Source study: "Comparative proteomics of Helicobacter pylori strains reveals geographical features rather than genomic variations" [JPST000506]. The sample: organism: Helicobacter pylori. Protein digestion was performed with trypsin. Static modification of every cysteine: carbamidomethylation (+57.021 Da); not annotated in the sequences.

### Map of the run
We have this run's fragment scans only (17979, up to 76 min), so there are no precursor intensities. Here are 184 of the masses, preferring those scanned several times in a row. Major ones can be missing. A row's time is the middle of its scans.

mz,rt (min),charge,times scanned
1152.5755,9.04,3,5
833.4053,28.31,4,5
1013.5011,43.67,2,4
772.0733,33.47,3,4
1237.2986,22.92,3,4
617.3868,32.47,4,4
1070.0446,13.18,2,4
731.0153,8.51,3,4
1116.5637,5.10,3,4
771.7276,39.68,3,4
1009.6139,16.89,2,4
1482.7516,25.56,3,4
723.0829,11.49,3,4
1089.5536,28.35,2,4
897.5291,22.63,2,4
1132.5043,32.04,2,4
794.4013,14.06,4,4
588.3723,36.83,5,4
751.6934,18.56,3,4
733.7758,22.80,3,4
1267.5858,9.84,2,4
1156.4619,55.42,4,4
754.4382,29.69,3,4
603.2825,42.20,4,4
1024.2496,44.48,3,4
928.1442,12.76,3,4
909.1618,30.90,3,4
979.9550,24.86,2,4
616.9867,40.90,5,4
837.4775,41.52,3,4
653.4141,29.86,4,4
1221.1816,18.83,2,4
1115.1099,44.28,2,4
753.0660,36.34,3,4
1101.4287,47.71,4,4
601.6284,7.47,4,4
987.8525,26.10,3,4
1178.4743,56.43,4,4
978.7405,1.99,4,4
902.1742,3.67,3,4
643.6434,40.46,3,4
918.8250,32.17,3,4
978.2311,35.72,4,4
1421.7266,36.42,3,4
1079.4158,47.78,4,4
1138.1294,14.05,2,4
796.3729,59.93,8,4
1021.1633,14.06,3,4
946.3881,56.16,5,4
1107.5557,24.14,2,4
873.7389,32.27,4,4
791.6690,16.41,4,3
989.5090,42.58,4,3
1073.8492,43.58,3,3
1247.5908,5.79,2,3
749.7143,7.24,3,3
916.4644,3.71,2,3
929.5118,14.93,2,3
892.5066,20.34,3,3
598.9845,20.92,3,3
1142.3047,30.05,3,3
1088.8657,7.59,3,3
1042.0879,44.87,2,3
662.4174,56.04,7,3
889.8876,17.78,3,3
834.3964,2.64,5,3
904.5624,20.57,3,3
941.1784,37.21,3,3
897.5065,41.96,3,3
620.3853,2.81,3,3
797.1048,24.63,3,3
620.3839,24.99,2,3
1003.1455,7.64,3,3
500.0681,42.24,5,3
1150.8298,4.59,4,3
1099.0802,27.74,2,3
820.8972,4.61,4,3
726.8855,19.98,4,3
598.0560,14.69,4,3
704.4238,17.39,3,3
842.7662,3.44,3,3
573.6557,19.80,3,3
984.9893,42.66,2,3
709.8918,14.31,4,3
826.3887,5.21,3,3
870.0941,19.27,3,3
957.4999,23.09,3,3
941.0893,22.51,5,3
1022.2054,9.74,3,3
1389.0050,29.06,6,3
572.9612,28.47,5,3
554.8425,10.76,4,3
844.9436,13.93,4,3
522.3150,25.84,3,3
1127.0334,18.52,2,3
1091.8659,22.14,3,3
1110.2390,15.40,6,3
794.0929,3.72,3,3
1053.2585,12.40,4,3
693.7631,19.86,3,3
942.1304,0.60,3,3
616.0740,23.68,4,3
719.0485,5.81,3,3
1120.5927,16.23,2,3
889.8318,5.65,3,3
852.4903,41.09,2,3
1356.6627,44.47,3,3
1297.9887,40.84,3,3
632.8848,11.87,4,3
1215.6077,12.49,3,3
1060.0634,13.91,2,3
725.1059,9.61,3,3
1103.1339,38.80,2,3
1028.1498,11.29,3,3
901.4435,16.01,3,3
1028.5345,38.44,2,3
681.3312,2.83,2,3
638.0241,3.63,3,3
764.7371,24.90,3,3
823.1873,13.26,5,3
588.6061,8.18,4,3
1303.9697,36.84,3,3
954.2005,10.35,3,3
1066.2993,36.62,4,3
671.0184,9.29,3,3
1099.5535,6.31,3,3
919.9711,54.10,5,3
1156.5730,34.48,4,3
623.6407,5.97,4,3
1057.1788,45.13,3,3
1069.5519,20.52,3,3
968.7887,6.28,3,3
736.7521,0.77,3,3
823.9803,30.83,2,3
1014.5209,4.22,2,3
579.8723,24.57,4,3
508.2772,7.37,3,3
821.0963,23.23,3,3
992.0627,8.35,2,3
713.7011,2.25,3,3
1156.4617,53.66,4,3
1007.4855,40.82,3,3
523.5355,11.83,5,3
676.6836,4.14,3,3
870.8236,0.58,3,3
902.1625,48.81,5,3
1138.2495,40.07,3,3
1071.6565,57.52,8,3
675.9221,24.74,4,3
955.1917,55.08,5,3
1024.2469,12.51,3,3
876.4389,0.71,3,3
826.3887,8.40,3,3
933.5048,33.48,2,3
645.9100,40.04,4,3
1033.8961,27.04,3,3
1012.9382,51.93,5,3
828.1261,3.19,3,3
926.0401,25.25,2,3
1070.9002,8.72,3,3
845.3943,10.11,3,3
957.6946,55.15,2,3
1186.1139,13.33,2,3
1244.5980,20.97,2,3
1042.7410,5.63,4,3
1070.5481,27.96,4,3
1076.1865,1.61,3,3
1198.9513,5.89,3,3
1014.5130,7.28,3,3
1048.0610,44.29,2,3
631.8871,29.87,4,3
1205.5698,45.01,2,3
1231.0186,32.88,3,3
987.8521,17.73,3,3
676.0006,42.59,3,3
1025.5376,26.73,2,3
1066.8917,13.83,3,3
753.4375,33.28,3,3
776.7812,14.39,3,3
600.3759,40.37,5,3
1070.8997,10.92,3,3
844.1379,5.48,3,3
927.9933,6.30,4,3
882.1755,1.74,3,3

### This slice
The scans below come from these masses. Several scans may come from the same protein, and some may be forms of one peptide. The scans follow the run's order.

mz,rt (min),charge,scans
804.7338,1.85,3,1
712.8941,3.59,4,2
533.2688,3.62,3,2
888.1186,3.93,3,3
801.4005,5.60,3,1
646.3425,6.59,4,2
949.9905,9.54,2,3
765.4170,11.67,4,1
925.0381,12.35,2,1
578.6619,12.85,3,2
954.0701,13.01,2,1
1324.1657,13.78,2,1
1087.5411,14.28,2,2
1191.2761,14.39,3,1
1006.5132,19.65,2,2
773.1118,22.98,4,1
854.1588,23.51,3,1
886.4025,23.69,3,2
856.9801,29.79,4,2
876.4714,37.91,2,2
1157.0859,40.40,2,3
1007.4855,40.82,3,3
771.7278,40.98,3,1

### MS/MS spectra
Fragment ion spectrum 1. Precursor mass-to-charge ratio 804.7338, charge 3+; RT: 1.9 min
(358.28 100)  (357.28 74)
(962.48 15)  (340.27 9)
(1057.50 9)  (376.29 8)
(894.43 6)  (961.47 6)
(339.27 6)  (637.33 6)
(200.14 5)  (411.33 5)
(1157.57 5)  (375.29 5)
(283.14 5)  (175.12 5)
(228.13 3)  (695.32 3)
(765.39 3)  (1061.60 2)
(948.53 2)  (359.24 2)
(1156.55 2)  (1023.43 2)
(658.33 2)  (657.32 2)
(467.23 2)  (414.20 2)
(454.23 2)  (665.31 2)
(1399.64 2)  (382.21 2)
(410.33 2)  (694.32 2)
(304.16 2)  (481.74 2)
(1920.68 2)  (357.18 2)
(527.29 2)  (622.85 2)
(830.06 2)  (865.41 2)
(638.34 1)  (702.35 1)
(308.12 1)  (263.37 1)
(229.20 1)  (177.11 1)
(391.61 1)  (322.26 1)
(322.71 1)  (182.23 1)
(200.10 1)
Fragment ions: none
Leading candidate: unknown

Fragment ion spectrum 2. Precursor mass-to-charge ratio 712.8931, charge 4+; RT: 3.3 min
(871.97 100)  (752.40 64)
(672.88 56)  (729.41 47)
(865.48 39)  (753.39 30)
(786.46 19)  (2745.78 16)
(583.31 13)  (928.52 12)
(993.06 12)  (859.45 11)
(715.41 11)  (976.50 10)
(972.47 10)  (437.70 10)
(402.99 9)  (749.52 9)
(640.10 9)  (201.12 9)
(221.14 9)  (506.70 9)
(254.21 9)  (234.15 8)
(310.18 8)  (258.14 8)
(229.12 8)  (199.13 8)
Fragment ions: 310.18 is y2 | 752.40 is y6 | 865.48 is y7 | 672.88 is b11²⁺ | 729.41 is b12²⁺ | 871.97 is b15²⁺ | 928.52 is b16²⁺ | 976.50 is y8-NH3 | 201.12 is internal IS
Leading candidate: KGIQDLERLYQLLGDLQISQNLYK - 0.90
Protein: Histidine--tRNA ligase (hisS, P56455)

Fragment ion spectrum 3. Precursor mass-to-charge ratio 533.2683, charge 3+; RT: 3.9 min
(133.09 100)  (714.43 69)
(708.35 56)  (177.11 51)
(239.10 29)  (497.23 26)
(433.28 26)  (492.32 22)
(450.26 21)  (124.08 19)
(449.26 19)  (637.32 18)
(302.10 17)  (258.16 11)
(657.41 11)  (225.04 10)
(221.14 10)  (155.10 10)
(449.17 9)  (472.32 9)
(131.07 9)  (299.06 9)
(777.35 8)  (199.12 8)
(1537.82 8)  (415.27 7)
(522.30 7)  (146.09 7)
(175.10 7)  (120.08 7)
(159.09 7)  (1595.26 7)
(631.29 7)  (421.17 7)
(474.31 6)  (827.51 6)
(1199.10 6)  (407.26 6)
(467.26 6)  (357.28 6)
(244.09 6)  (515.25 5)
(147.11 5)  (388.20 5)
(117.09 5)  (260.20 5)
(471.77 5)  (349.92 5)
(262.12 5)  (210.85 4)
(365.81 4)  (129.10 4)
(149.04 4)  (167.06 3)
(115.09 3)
Fragment ions: 147.11 is y1 | 260.20 is y2 | 407.26 is y3 | 522.30 is y4 | 637.32 is y5 | 708.35 is y6 | 777.35 is b6 | 129.10 is y1-H2O | 631.29 is b5-NH3 | 258.16 is a2 | 120.08 is imm F | 159.09 is imm W
Leading candidate: WVTFNEIADDFLK - 0.99
Protein: Peptidoglycan deacetylase (pgdA, O25080)

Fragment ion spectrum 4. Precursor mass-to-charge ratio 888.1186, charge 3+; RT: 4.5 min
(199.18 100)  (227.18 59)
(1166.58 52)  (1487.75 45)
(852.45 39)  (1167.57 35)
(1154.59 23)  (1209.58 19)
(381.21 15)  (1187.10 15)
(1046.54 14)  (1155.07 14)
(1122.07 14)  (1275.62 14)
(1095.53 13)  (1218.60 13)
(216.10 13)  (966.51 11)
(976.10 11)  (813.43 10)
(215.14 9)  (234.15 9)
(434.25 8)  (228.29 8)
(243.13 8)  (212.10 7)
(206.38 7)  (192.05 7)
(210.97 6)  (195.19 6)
Fragment ions: 234.15 is y2 | 381.21 is y3 | 852.45 is y7 | 966.51 is y8 | 1095.53 is y9 | 1166.58 is y10 | 1487.75 is y13 | 1218.60 is y21²⁺ | 227.18 is b2 | 1209.58 is y21-H2O²⁺ | 199.18 is a2 | 212.10 is internal NP | 215.14 is internal LE-CO | 243.13 is internal LE
Leading candidate: LLESETM[+15.9949]ELLHAIAENPNFLFSK - 0.90
Protein: CAG pathogenicity island protein 13 (cagS, P97227)

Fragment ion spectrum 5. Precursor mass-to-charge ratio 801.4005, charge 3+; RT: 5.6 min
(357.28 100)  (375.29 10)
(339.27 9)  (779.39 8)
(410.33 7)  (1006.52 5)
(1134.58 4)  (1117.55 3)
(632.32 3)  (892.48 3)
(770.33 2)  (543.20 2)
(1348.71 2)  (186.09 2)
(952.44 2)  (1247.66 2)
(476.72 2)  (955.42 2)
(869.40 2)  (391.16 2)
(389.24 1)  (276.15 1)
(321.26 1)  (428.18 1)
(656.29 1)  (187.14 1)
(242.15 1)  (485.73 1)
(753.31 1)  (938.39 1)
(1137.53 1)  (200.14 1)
Fragment ions: 276.15 is y2 | 389.24 is y3 | 632.32 is y5 | 779.39 is y6 | 892.48 is y7 | 1006.52 is y8 | 1134.58 is y9 | 1247.66 is y10 | 1348.71 is y11 | 186.09 is b2 | 955.42 is b9 | 1117.55 is y9-NH3 | 938.39 is b9-NH3 | 391.16 is internal FNE | 428.18 is internal PSNE | 543.20 is internal PSNED | 656.29 is internal PSNEDL
Leading candidate: NAPSNEDLNVTLQNIFNEIEK - 0.99
Protein: a variant or close relative of site-specific DNA-methyltransferase (adenine-specific) (BIZ48_03595, A0A1Q9J9G4)

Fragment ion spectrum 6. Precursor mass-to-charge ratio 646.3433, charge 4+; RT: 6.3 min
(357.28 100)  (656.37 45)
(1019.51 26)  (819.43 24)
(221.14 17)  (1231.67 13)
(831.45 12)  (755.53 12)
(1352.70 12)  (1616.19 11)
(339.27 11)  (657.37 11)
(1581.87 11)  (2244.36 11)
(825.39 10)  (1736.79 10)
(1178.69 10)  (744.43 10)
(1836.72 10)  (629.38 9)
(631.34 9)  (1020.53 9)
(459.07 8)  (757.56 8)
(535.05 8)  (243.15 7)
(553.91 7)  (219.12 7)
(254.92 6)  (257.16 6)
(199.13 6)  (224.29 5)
Fragment ions: 631.34 is y5 | 744.43 is y6 | 831.45 is y7 | 1020.53 is y17²⁺ | 656.37 is b6 | 819.43 is b7 | 1019.51 is b9 | 1231.67 is b11 | 257.16 is y2-H2O
Leading candidate: LRESGIYAEIVPFFESIENIQK - 0.90
Protein: GMP synthase [glutamine-hydrolyzing] (guaA, A0AAE7TR21)

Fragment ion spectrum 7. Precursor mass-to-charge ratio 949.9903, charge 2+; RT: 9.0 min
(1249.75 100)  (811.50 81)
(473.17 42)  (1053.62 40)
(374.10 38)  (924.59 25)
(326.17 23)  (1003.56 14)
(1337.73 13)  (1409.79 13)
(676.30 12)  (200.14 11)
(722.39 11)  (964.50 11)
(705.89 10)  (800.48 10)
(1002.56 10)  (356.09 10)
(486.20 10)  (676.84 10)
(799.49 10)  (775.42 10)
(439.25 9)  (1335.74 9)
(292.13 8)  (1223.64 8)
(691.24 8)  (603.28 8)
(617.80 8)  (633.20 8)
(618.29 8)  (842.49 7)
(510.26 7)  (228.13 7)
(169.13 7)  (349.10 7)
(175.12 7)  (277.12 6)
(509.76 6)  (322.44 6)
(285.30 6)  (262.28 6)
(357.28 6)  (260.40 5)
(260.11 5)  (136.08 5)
Fragment ions: 175.12 is y1 | 811.50 is y7 | 924.59 is y8 | 1053.62 is y9 | 1249.75 is y11 | 1409.79 is y12 | 326.17 is internal PVE | 439.25 is internal PVEI
Leading candidate: CTEVCPVEIPLAELIR - 0.90
Protein: Iron-sulfur cluster-binding protein (DD776_01115, A0A438W3E0)

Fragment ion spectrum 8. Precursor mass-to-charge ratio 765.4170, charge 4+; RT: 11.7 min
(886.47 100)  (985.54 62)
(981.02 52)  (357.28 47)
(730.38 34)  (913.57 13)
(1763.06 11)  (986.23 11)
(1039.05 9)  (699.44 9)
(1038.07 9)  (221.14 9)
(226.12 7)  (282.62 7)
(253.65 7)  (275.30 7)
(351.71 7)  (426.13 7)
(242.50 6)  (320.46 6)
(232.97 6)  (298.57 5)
Fragment ions: 730.38 is y6 | 886.47 is y8 | 985.54 is y9 | 699.44 is b7 | 913.57 is b9 | 981.02 is b17²⁺
Leading candidate: KSVLASLLTFLNRNECNIVGVSYLGYK - 0.60
Protein: RelA/SpoT family protein (HG562_03060, A0AAE7TS72), if the peptide is right

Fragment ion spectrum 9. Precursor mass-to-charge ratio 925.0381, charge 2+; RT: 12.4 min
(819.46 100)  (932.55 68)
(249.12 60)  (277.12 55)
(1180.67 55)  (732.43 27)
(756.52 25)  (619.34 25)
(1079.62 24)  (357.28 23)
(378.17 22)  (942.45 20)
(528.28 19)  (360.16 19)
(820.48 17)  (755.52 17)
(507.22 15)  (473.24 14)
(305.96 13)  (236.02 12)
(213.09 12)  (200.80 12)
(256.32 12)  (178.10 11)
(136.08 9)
Fragment ions: none
Leading candidate: unknown

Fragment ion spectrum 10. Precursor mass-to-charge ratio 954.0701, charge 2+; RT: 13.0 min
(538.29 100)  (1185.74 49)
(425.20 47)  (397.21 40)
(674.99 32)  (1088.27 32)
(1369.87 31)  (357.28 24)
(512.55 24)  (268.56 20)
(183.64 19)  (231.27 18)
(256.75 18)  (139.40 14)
Fragment ions: 1185.74 is y11 | 1369.87 is y13 | 425.20 is b4 | 538.29 is b5 | 397.21 is a4
Leading candidate: [-17.0265]-QEAIIIAPISALLHPLPK - 0.60
Protein: a variant or close relative of Transcription-repair-coupling factor (mfd, O26066), if the peptide is right

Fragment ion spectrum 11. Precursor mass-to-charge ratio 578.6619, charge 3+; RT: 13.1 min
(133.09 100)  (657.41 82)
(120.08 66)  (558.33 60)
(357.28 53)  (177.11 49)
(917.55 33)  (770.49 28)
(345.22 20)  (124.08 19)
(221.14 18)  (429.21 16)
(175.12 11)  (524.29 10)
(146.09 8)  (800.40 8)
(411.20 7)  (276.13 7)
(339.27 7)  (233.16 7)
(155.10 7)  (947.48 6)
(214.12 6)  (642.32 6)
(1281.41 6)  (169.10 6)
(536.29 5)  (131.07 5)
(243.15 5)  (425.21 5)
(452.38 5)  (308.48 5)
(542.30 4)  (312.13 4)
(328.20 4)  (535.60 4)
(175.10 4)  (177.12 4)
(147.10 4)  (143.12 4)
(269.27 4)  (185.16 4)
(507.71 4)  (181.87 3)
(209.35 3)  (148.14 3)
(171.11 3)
Fragment ions: 175.12 is y1 | 345.22 is y3 | 558.33 is y5 | 657.41 is y6 | 770.49 is y7 | 917.55 is y8 | 214.12 is b2 | 429.21 is b4 | 542.30 is b5 | 328.20 is y3-NH3 | 411.20 is b4-H2O | 524.29 is b5-H2O | 800.40 is b7-NH3 | 947.48 is b8-NH3 | 143.12 is internal GI-CO | 171.11 is internal GI | 276.13 is internal FQ | 536.29 is internal IFQF | 120.08 is imm F
Leading candidate: VNNTIFQFLVNVGIR - 0.99
Protein: a variant or close relative of Outer membrane protein (BB413_05800, A0A2A6XGF9)

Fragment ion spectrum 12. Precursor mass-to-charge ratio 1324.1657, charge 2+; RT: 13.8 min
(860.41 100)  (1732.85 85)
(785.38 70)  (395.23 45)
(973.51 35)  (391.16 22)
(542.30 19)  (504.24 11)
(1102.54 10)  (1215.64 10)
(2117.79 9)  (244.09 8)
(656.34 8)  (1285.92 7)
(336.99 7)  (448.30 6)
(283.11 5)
Fragment ions: 860.41 is y8 | 973.51 is y9 | 1102.54 is y10 | 1215.64 is y11 | 1732.85 is y16 | 395.23 is b4-NH3 | 542.30 is b5-NH3 | 656.34 is b6-NH3 | 785.38 is b7-NH3 | 391.16 is internal FNE
Leading candidate: LNAIFNEIPADYAIELPSTNAENK - 0.60
Protein: a variant or close relative of Protein disulfide-isomerase (C2842_01205, A0AAC8N0G0), if the peptide is right

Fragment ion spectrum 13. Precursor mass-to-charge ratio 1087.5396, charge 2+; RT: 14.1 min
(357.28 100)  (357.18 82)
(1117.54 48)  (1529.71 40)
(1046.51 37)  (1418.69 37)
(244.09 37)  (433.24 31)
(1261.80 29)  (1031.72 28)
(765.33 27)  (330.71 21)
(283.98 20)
Fragment ions: 433.24 is y4 | 1046.51 is y10 | 1117.54 is y11 | 1418.69 is y14 | 244.09 is b2 | 357.18 is b3 | 1529.71 is y15-NH3
Leading candidate: NEISAIQGMIAN[+0.9840]AQEAVAQSK - 0.55; NEISAIQGMIANAQ[+0.9840]EAVAQSK - 0.30
Localization is not certain.
Protein: Adhesin-binding fucosylated histo-blood group antigen (babB, Q7WV97)

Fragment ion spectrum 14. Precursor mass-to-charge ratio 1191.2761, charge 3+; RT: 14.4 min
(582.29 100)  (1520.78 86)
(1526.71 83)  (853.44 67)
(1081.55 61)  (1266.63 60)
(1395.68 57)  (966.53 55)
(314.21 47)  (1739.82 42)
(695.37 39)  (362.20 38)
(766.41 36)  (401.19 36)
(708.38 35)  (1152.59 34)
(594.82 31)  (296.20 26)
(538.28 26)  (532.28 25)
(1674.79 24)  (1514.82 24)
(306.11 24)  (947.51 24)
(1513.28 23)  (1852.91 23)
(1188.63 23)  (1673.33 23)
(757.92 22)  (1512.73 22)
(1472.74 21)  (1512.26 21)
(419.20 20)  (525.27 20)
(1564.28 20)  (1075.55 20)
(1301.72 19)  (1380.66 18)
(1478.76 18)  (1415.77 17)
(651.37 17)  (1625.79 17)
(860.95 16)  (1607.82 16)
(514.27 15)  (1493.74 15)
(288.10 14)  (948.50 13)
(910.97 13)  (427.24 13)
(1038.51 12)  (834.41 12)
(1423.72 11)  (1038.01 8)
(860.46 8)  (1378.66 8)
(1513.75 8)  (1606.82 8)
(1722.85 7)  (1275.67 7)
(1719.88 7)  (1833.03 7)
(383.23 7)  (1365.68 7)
Fragment ions: 362.20 is y4 | 525.27 is y5 | 582.29 is y6 | 695.37 is y7 | 766.41 is y8 | 853.44 is y9 | 966.53 is y10 | 1081.55 is y11 | 1152.59 is y12 | 1266.63 is y13 | 1395.68 is y14 | 1526.71 is y15 | 1625.79 is y16 | 1739.82 is y17 | 1852.91 is y18 | 1423.72 is y28²⁺ | 1520.78 is y30²⁺ | 1564.28 is y31²⁺ | 1673.33 is y33²⁺ | 314.21 is b3 | 532.28 is b5 | 1365.68 is b14 | 1478.76 is b15 | 1606.82 is b16 | 860.46 is b17²⁺ | 1378.66 is y14-NH3 | 1038.51 is y20-H2O²⁺ | 1512.26 is y30-NH3²⁺ | 296.20 is b3-H2O | 427.24 is b4-H2O | 514.27 is b5-H2O | 288.10 is internal SMS-H2O | 306.11 is internal SMS | 419.20 is internal ISMS
Leading candidate: IISMSPPSSGGTHLIQILNVMENADLSALGYGASK - 0.99
Protein: Glutathione hydrolase proenzyme (BCM300_01449, A0A238GXH4)

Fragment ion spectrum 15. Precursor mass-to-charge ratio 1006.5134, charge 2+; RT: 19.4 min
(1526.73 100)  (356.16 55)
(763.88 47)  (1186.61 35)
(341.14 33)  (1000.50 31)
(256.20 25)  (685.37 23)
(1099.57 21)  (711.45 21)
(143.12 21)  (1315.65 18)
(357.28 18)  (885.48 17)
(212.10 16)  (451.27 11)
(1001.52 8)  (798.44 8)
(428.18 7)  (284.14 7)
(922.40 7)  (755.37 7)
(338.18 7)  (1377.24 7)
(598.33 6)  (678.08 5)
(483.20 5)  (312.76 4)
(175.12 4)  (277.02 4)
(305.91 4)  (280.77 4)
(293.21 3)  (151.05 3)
Fragment ions: 175.12 is y1 | 338.18 is y2 | 451.27 is y3 | 598.33 is y4 | 685.37 is y5 | 798.44 is y6 | 885.48 is y7 | 1000.50 is y8 | 1099.57 is y9 | 1186.61 is y10 | 1315.65 is y11 | 1526.73 is y13 | 763.88 is y13²⁺ | 755.37 is y13-NH3²⁺ | 212.10 is internal PN | 341.14 is internal PNE | 428.18 is internal PNES
Leading candidate: CVLLPNESVDSLSFLYR - 0.99
Protein: NADH-quinone oxidoreductase (B0X64_04090, A0A3N5CQW8)

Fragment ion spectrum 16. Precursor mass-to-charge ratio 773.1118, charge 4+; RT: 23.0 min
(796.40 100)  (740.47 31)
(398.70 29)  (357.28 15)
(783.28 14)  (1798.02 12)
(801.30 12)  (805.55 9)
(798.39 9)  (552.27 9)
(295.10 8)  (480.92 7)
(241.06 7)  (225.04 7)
Fragment ions: 796.40 is b8 | 398.70 is b8²⁺
Leading candidate: AFGYSAKACELNDAKGCYALAAFYNEGK - 0.60
Protein: Beta-lactamase (EGM89_02930, A0AB74KMJ4), if the peptide is right

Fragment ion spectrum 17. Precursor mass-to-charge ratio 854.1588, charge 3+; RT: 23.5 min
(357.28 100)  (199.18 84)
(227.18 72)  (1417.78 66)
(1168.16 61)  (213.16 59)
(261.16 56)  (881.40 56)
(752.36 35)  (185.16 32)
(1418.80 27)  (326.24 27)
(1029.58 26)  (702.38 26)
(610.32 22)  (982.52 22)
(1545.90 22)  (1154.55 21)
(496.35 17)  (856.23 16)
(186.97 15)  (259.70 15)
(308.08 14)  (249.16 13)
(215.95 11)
Fragment ions: 261.16 is y2 | 610.32 is y5 | 1417.78 is y12 | 1545.90 is y13 | 1029.58 is y18²⁺ | 227.18 is b2 | 199.18 is a2
Leading candidate: ILYLLDNGIKPEEILLLTFTNK - 0.90
Protein: DNA 3'-5' helicase (HGK51_04425, A0ABD7CCD3)

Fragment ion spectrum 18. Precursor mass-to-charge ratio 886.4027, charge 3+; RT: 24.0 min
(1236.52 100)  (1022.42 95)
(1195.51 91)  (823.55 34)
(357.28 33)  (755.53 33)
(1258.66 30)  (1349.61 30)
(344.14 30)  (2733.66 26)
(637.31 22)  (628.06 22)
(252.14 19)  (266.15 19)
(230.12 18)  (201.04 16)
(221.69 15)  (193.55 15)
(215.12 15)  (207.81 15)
Fragment ions: 1022.42 is y9 | 1236.52 is y11 | 1349.61 is y12 | 1195.51 is b10 | 230.12 is internal TQ | 344.14 is internal LDD
Leading candidate: M[+15.9949]GLCFQVLDDIIDVTQDEEESGK - 0.60
Protein: Polyprenyl synthetase family protein (C2842_04750, A0AAC8N0N9), if the peptide is right

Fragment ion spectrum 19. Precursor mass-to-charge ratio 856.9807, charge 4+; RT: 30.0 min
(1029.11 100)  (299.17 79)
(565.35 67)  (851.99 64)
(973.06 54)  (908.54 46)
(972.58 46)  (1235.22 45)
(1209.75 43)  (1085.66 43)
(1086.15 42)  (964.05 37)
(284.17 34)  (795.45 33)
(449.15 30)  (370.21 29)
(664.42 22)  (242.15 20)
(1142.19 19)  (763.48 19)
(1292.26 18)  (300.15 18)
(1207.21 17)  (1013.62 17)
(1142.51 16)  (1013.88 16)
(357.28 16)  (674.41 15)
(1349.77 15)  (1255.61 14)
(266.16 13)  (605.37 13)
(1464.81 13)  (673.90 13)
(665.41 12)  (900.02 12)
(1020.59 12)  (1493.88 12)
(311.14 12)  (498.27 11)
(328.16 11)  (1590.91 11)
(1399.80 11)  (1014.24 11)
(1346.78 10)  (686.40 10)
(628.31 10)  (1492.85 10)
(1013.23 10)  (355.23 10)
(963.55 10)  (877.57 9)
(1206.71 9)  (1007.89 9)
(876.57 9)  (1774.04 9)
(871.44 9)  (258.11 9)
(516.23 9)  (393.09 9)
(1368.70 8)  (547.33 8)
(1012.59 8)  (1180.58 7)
Fragment ions: 284.17 is y2 | 565.35 is y5 | 664.42 is y6 | 763.48 is y7 | 876.57 is y8 | 1013.62 is y9 | 1209.75 is y11 | 605.37 is y11²⁺ | 673.90 is y12²⁺ | 795.45 is y14²⁺ | 851.99 is y15²⁺ | 908.54 is y16²⁺ | 972.58 is y17²⁺ | 1029.11 is y18²⁺ | 686.40 is y18³⁺ | 1142.19 is y20²⁺ | 1206.71 is y21²⁺ | 1235.22 is y22²⁺ | 1399.80 is y25²⁺ | 299.17 is b3 | 370.21 is b4 | 498.27 is b5 | 1255.61 is b12 | 1368.70 is b13 | 266.16 is y2-H2O | 900.02 is y16-NH3²⁺ | 963.55 is y17-H2O²⁺ | 964.05 is y17-NH3²⁺ | 1020.59 is y18-NH3²⁺ | 242.15 is internal IQ | 258.11 is internal QE | 328.16 is internal QAQ | 355.23 is internal IIQ | 674.41 is y12²⁺ isotope | 877.57 is y8 isotope | 1207.21 is y21²⁺ isotope
Leading candidate: GIQAQETDLGELIIQLINEHPVHIVVPAIHK - 0.99
Protein: Iron-sulfur cluster-binding protein (DD776_01115, A0A438W3E0)

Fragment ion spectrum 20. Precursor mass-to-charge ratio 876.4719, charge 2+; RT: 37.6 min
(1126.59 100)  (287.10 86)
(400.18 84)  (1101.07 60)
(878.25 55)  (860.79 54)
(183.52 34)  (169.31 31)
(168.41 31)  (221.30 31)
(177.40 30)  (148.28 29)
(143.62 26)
Fragment ions: 1126.59 is y10 | 287.10 is b3 | 400.18 is b4
Leading candidate: DGNLIIGLSNIFFSNK - 0.60
Protein: Protein disulfide-isomerase (C2842_01205, A0AAC8N0G0), if the peptide is right

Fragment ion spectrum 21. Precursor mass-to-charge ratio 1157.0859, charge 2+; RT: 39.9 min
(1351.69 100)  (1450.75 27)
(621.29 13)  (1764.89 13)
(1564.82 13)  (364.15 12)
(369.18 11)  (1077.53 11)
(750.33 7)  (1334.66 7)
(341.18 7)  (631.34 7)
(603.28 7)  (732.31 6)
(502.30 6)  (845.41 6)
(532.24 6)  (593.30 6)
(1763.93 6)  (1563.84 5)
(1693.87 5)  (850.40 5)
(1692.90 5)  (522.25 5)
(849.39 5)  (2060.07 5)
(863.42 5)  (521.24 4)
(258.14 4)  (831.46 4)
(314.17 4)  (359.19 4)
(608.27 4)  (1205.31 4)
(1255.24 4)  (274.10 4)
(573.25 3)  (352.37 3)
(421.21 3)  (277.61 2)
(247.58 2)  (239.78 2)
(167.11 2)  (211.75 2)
Against scan 6, the neutral mass is about 269.19 Da lighter. Recurring here: scan 6's y5 and y7. Shifted by that mass: that scan's b9 to 750.33 (b7 here).
Fragment ions: 502.30 is y4 | 631.34 is y5 | 831.46 is y7 | 1351.69 is y11 | 1450.75 is y12 | 1563.84 is y13 | 1692.90 is y14 | 1763.93 is y15 | 274.10 is b3 | 621.29 is b6 | 750.33 is b7 | 863.42 is b8 | 258.14 is y2-NH3 | 1334.66 is y11-NH3 | 369.18 is b4-H2O | 532.24 is b5-H2O | 603.28 is b6-H2O | 732.31 is b7-H2O | 845.41 is b8-H2O | 593.30 is a6 | 314.17 is internal AEI | 364.15 is internal YAE | 521.24 is internal PFFE | 608.27 is internal PFFES
Leading candidate: ESGIYAEIVPFFESIENIQK - 0.90
Protein: GMP synthase [glutamine-hydrolyzing] (guaA, A0AAE7TR21)

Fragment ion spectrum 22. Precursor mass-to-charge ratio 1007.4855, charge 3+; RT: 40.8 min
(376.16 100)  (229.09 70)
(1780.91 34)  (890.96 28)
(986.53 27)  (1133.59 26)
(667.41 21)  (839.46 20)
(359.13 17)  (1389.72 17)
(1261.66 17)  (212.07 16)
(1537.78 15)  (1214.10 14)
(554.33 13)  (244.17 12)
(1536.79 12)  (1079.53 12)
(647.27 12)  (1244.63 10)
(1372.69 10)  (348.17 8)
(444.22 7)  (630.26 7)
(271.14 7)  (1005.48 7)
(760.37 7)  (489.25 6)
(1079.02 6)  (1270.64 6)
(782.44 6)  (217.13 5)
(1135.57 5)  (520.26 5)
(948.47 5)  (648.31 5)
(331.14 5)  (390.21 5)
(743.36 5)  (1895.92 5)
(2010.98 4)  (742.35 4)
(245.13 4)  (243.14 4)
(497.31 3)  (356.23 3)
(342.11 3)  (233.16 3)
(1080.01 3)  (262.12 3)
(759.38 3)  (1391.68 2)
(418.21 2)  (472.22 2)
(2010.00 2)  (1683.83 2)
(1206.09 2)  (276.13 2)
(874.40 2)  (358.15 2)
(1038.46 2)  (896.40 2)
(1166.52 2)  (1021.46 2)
Fragment ions: 276.13 is y4²⁺ | 1895.92 is y15 | 948.47 is y15²⁺ | 1005.48 is y16²⁺ | 1372.69 is b23²⁺
Leading candidate: EIQAITKEPNNDEPWIEYGKLM[+15.9949]QEK as its M+1 isotope - 0.30; EIQAITKEPN[+0.9840]NDEPWIEYGKLM[+15.9949]QEK - 0.15; WRTCFTADATGHTMLYAVANEALRHK - 0.15; EIQ[+0.9840]AITKEPNNDEPWIEYGKLM[+15.9949]QEK - 0.15
Protein: Relaxase (AM496_00160, A0ABD4B7Y9), if the peptide is right

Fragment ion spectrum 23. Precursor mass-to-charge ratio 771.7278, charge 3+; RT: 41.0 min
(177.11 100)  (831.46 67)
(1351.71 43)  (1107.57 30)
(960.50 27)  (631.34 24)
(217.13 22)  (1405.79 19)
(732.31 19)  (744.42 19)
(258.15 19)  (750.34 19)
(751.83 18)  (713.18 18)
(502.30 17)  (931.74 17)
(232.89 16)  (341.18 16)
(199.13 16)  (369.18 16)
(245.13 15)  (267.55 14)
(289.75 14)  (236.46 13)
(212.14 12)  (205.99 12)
Same neutral mass as scan 21, at another charge. Shared peaks include scan 21's b7, y4, y5, y7 and y11.
Fragment ions: 502.30 is y4 | 631.34 is y5 | 744.42 is y6 | 831.46 is y7 | 960.50 is y8 | 1107.57 is y9 | 1351.71 is y11 | 750.34 is b7 | 258.15 is y2-NH3 | 369.18 is b4-H2O | 732.31 is b7-H2O | 217.13 is internal PF-CO | 245.13 is internal PF
Leading candidate: ESGIYAEIVPFFESIENIQK - 0.90
Protein: GMP synthase [glutamine-hydrolyzing] (guaA, A0AAE7TR21)

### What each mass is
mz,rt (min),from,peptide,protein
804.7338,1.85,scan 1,unlabelled,-
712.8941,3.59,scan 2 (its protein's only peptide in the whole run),KGIQDLERLYQLLGDLQISQNLYK,hisS (rests on one peptide)
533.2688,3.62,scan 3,WVTFNEIADDFLK,pgdA
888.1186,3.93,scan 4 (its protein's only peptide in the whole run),LLESETM[+15.9949]ELLHAIAENPNFLFSK,cagS (rests on one peptide)
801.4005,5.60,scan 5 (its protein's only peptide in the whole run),NAPSNEDLNVTLQNIFNEIEK,a variant or close relative of site-specific DNA-methyltransferase (adenine-specific) (A0A1Q9J9G4) (rests on one peptide)
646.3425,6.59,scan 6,LRESGIYAEIVPFFESIENIQK,guaA
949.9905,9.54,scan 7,CTEVCPVEIPLAELIR,Iron-sulfur cluster-binding protein (A0A438W3E0)
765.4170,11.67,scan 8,KSVLASLLTFLNRNECNIVGVSYLGYK (uncertain),"RelA/SpoT family protein (A0AAE7TS72), if the peptide is right"
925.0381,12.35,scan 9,unlabelled,-
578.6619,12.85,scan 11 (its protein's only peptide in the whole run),VNNTIFQFLVNVGIR,a variant or close relative of Outer membrane protein (A0A2A6XGF9) (rests on one peptide)
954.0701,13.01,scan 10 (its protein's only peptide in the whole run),[-17.0265]-QEAIIIAPISALLHPLPK (uncertain),"a variant or close relative of mfd, if the peptide is right (rests on one peptide)"
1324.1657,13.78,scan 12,LNAIFNEIPADYAIELPSTNAENK (uncertain),"a variant or close relative of Protein disulfide-isomerase (A0AAC8N0G0), if the peptide is right"
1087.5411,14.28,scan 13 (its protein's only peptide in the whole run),NEISAIQGMIAN[+0.9840]AQEAVAQSK (site uncertain),babB (rests on one peptide)
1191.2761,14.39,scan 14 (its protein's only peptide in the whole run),IISMSPPSSGGTHLIQILNVMENADLSALGYGASK,Glutathione hydrolase proenzyme (A0A238GXH4) (rests on one peptide)
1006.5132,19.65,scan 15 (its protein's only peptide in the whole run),CVLLPNESVDSLSFLYR,NADH-quinone oxidoreductase (A0A3N5CQW8) (rests on one peptide)
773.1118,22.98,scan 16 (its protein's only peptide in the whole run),AFGYSAKACELNDAKGCYALAAFYNEGK (uncertain),"Beta-lactamase (A0AB74KMJ4), if the peptide is right (rests on one peptide)"
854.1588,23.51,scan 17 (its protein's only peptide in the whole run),ILYLLDNGIKPEEILLLTFTNK,DNA 3'-5' helicase (A0ABD7CCD3) (rests on one peptide)
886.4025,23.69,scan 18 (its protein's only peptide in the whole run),M[+15.9949]GLCFQVLDDIIDVTQDEEESGK (uncertain),"Polyprenyl synthetase family protein (A0AAC8N0N9), if the peptide is right (rests on one peptide)"
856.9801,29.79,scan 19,GIQAQETDLGELIIQLINEHPVHIVVPAIHK,Iron-sulfur cluster-binding protein (A0A438W3E0)
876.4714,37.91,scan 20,DGNLIIGLSNIFFSNK (uncertain),"Protein disulfide-isomerase (A0AAC8N0G0), if the peptide is right"
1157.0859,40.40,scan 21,ESGIYAEIVPFFESIENIQK,guaA
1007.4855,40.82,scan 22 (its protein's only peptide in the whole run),EIQAITKEPNNDEPWIEYGKLM[+15.9949]QEK as its M+1 isotope (only a guess),"Relaxase (A0ABD4B7Y9), if the peptide is right (rests on one peptide)"
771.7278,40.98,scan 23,ESGIYAEIVPFFESIENIQK,guaA

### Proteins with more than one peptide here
- Scans 6, 21 and 23: 2 peptides of GMP synthase [glutamine-hydrolyzing] (guaA, A0AAE7TR21). These scans cover residues 19-40 of its 508 residues.
- Scans 7 and 19: 2 peptides of Iron-sulfur cluster-binding protein (DD776_01115, A0A438W3E0). These scans cover residues 131-161 and 370-385 of its 481 residues.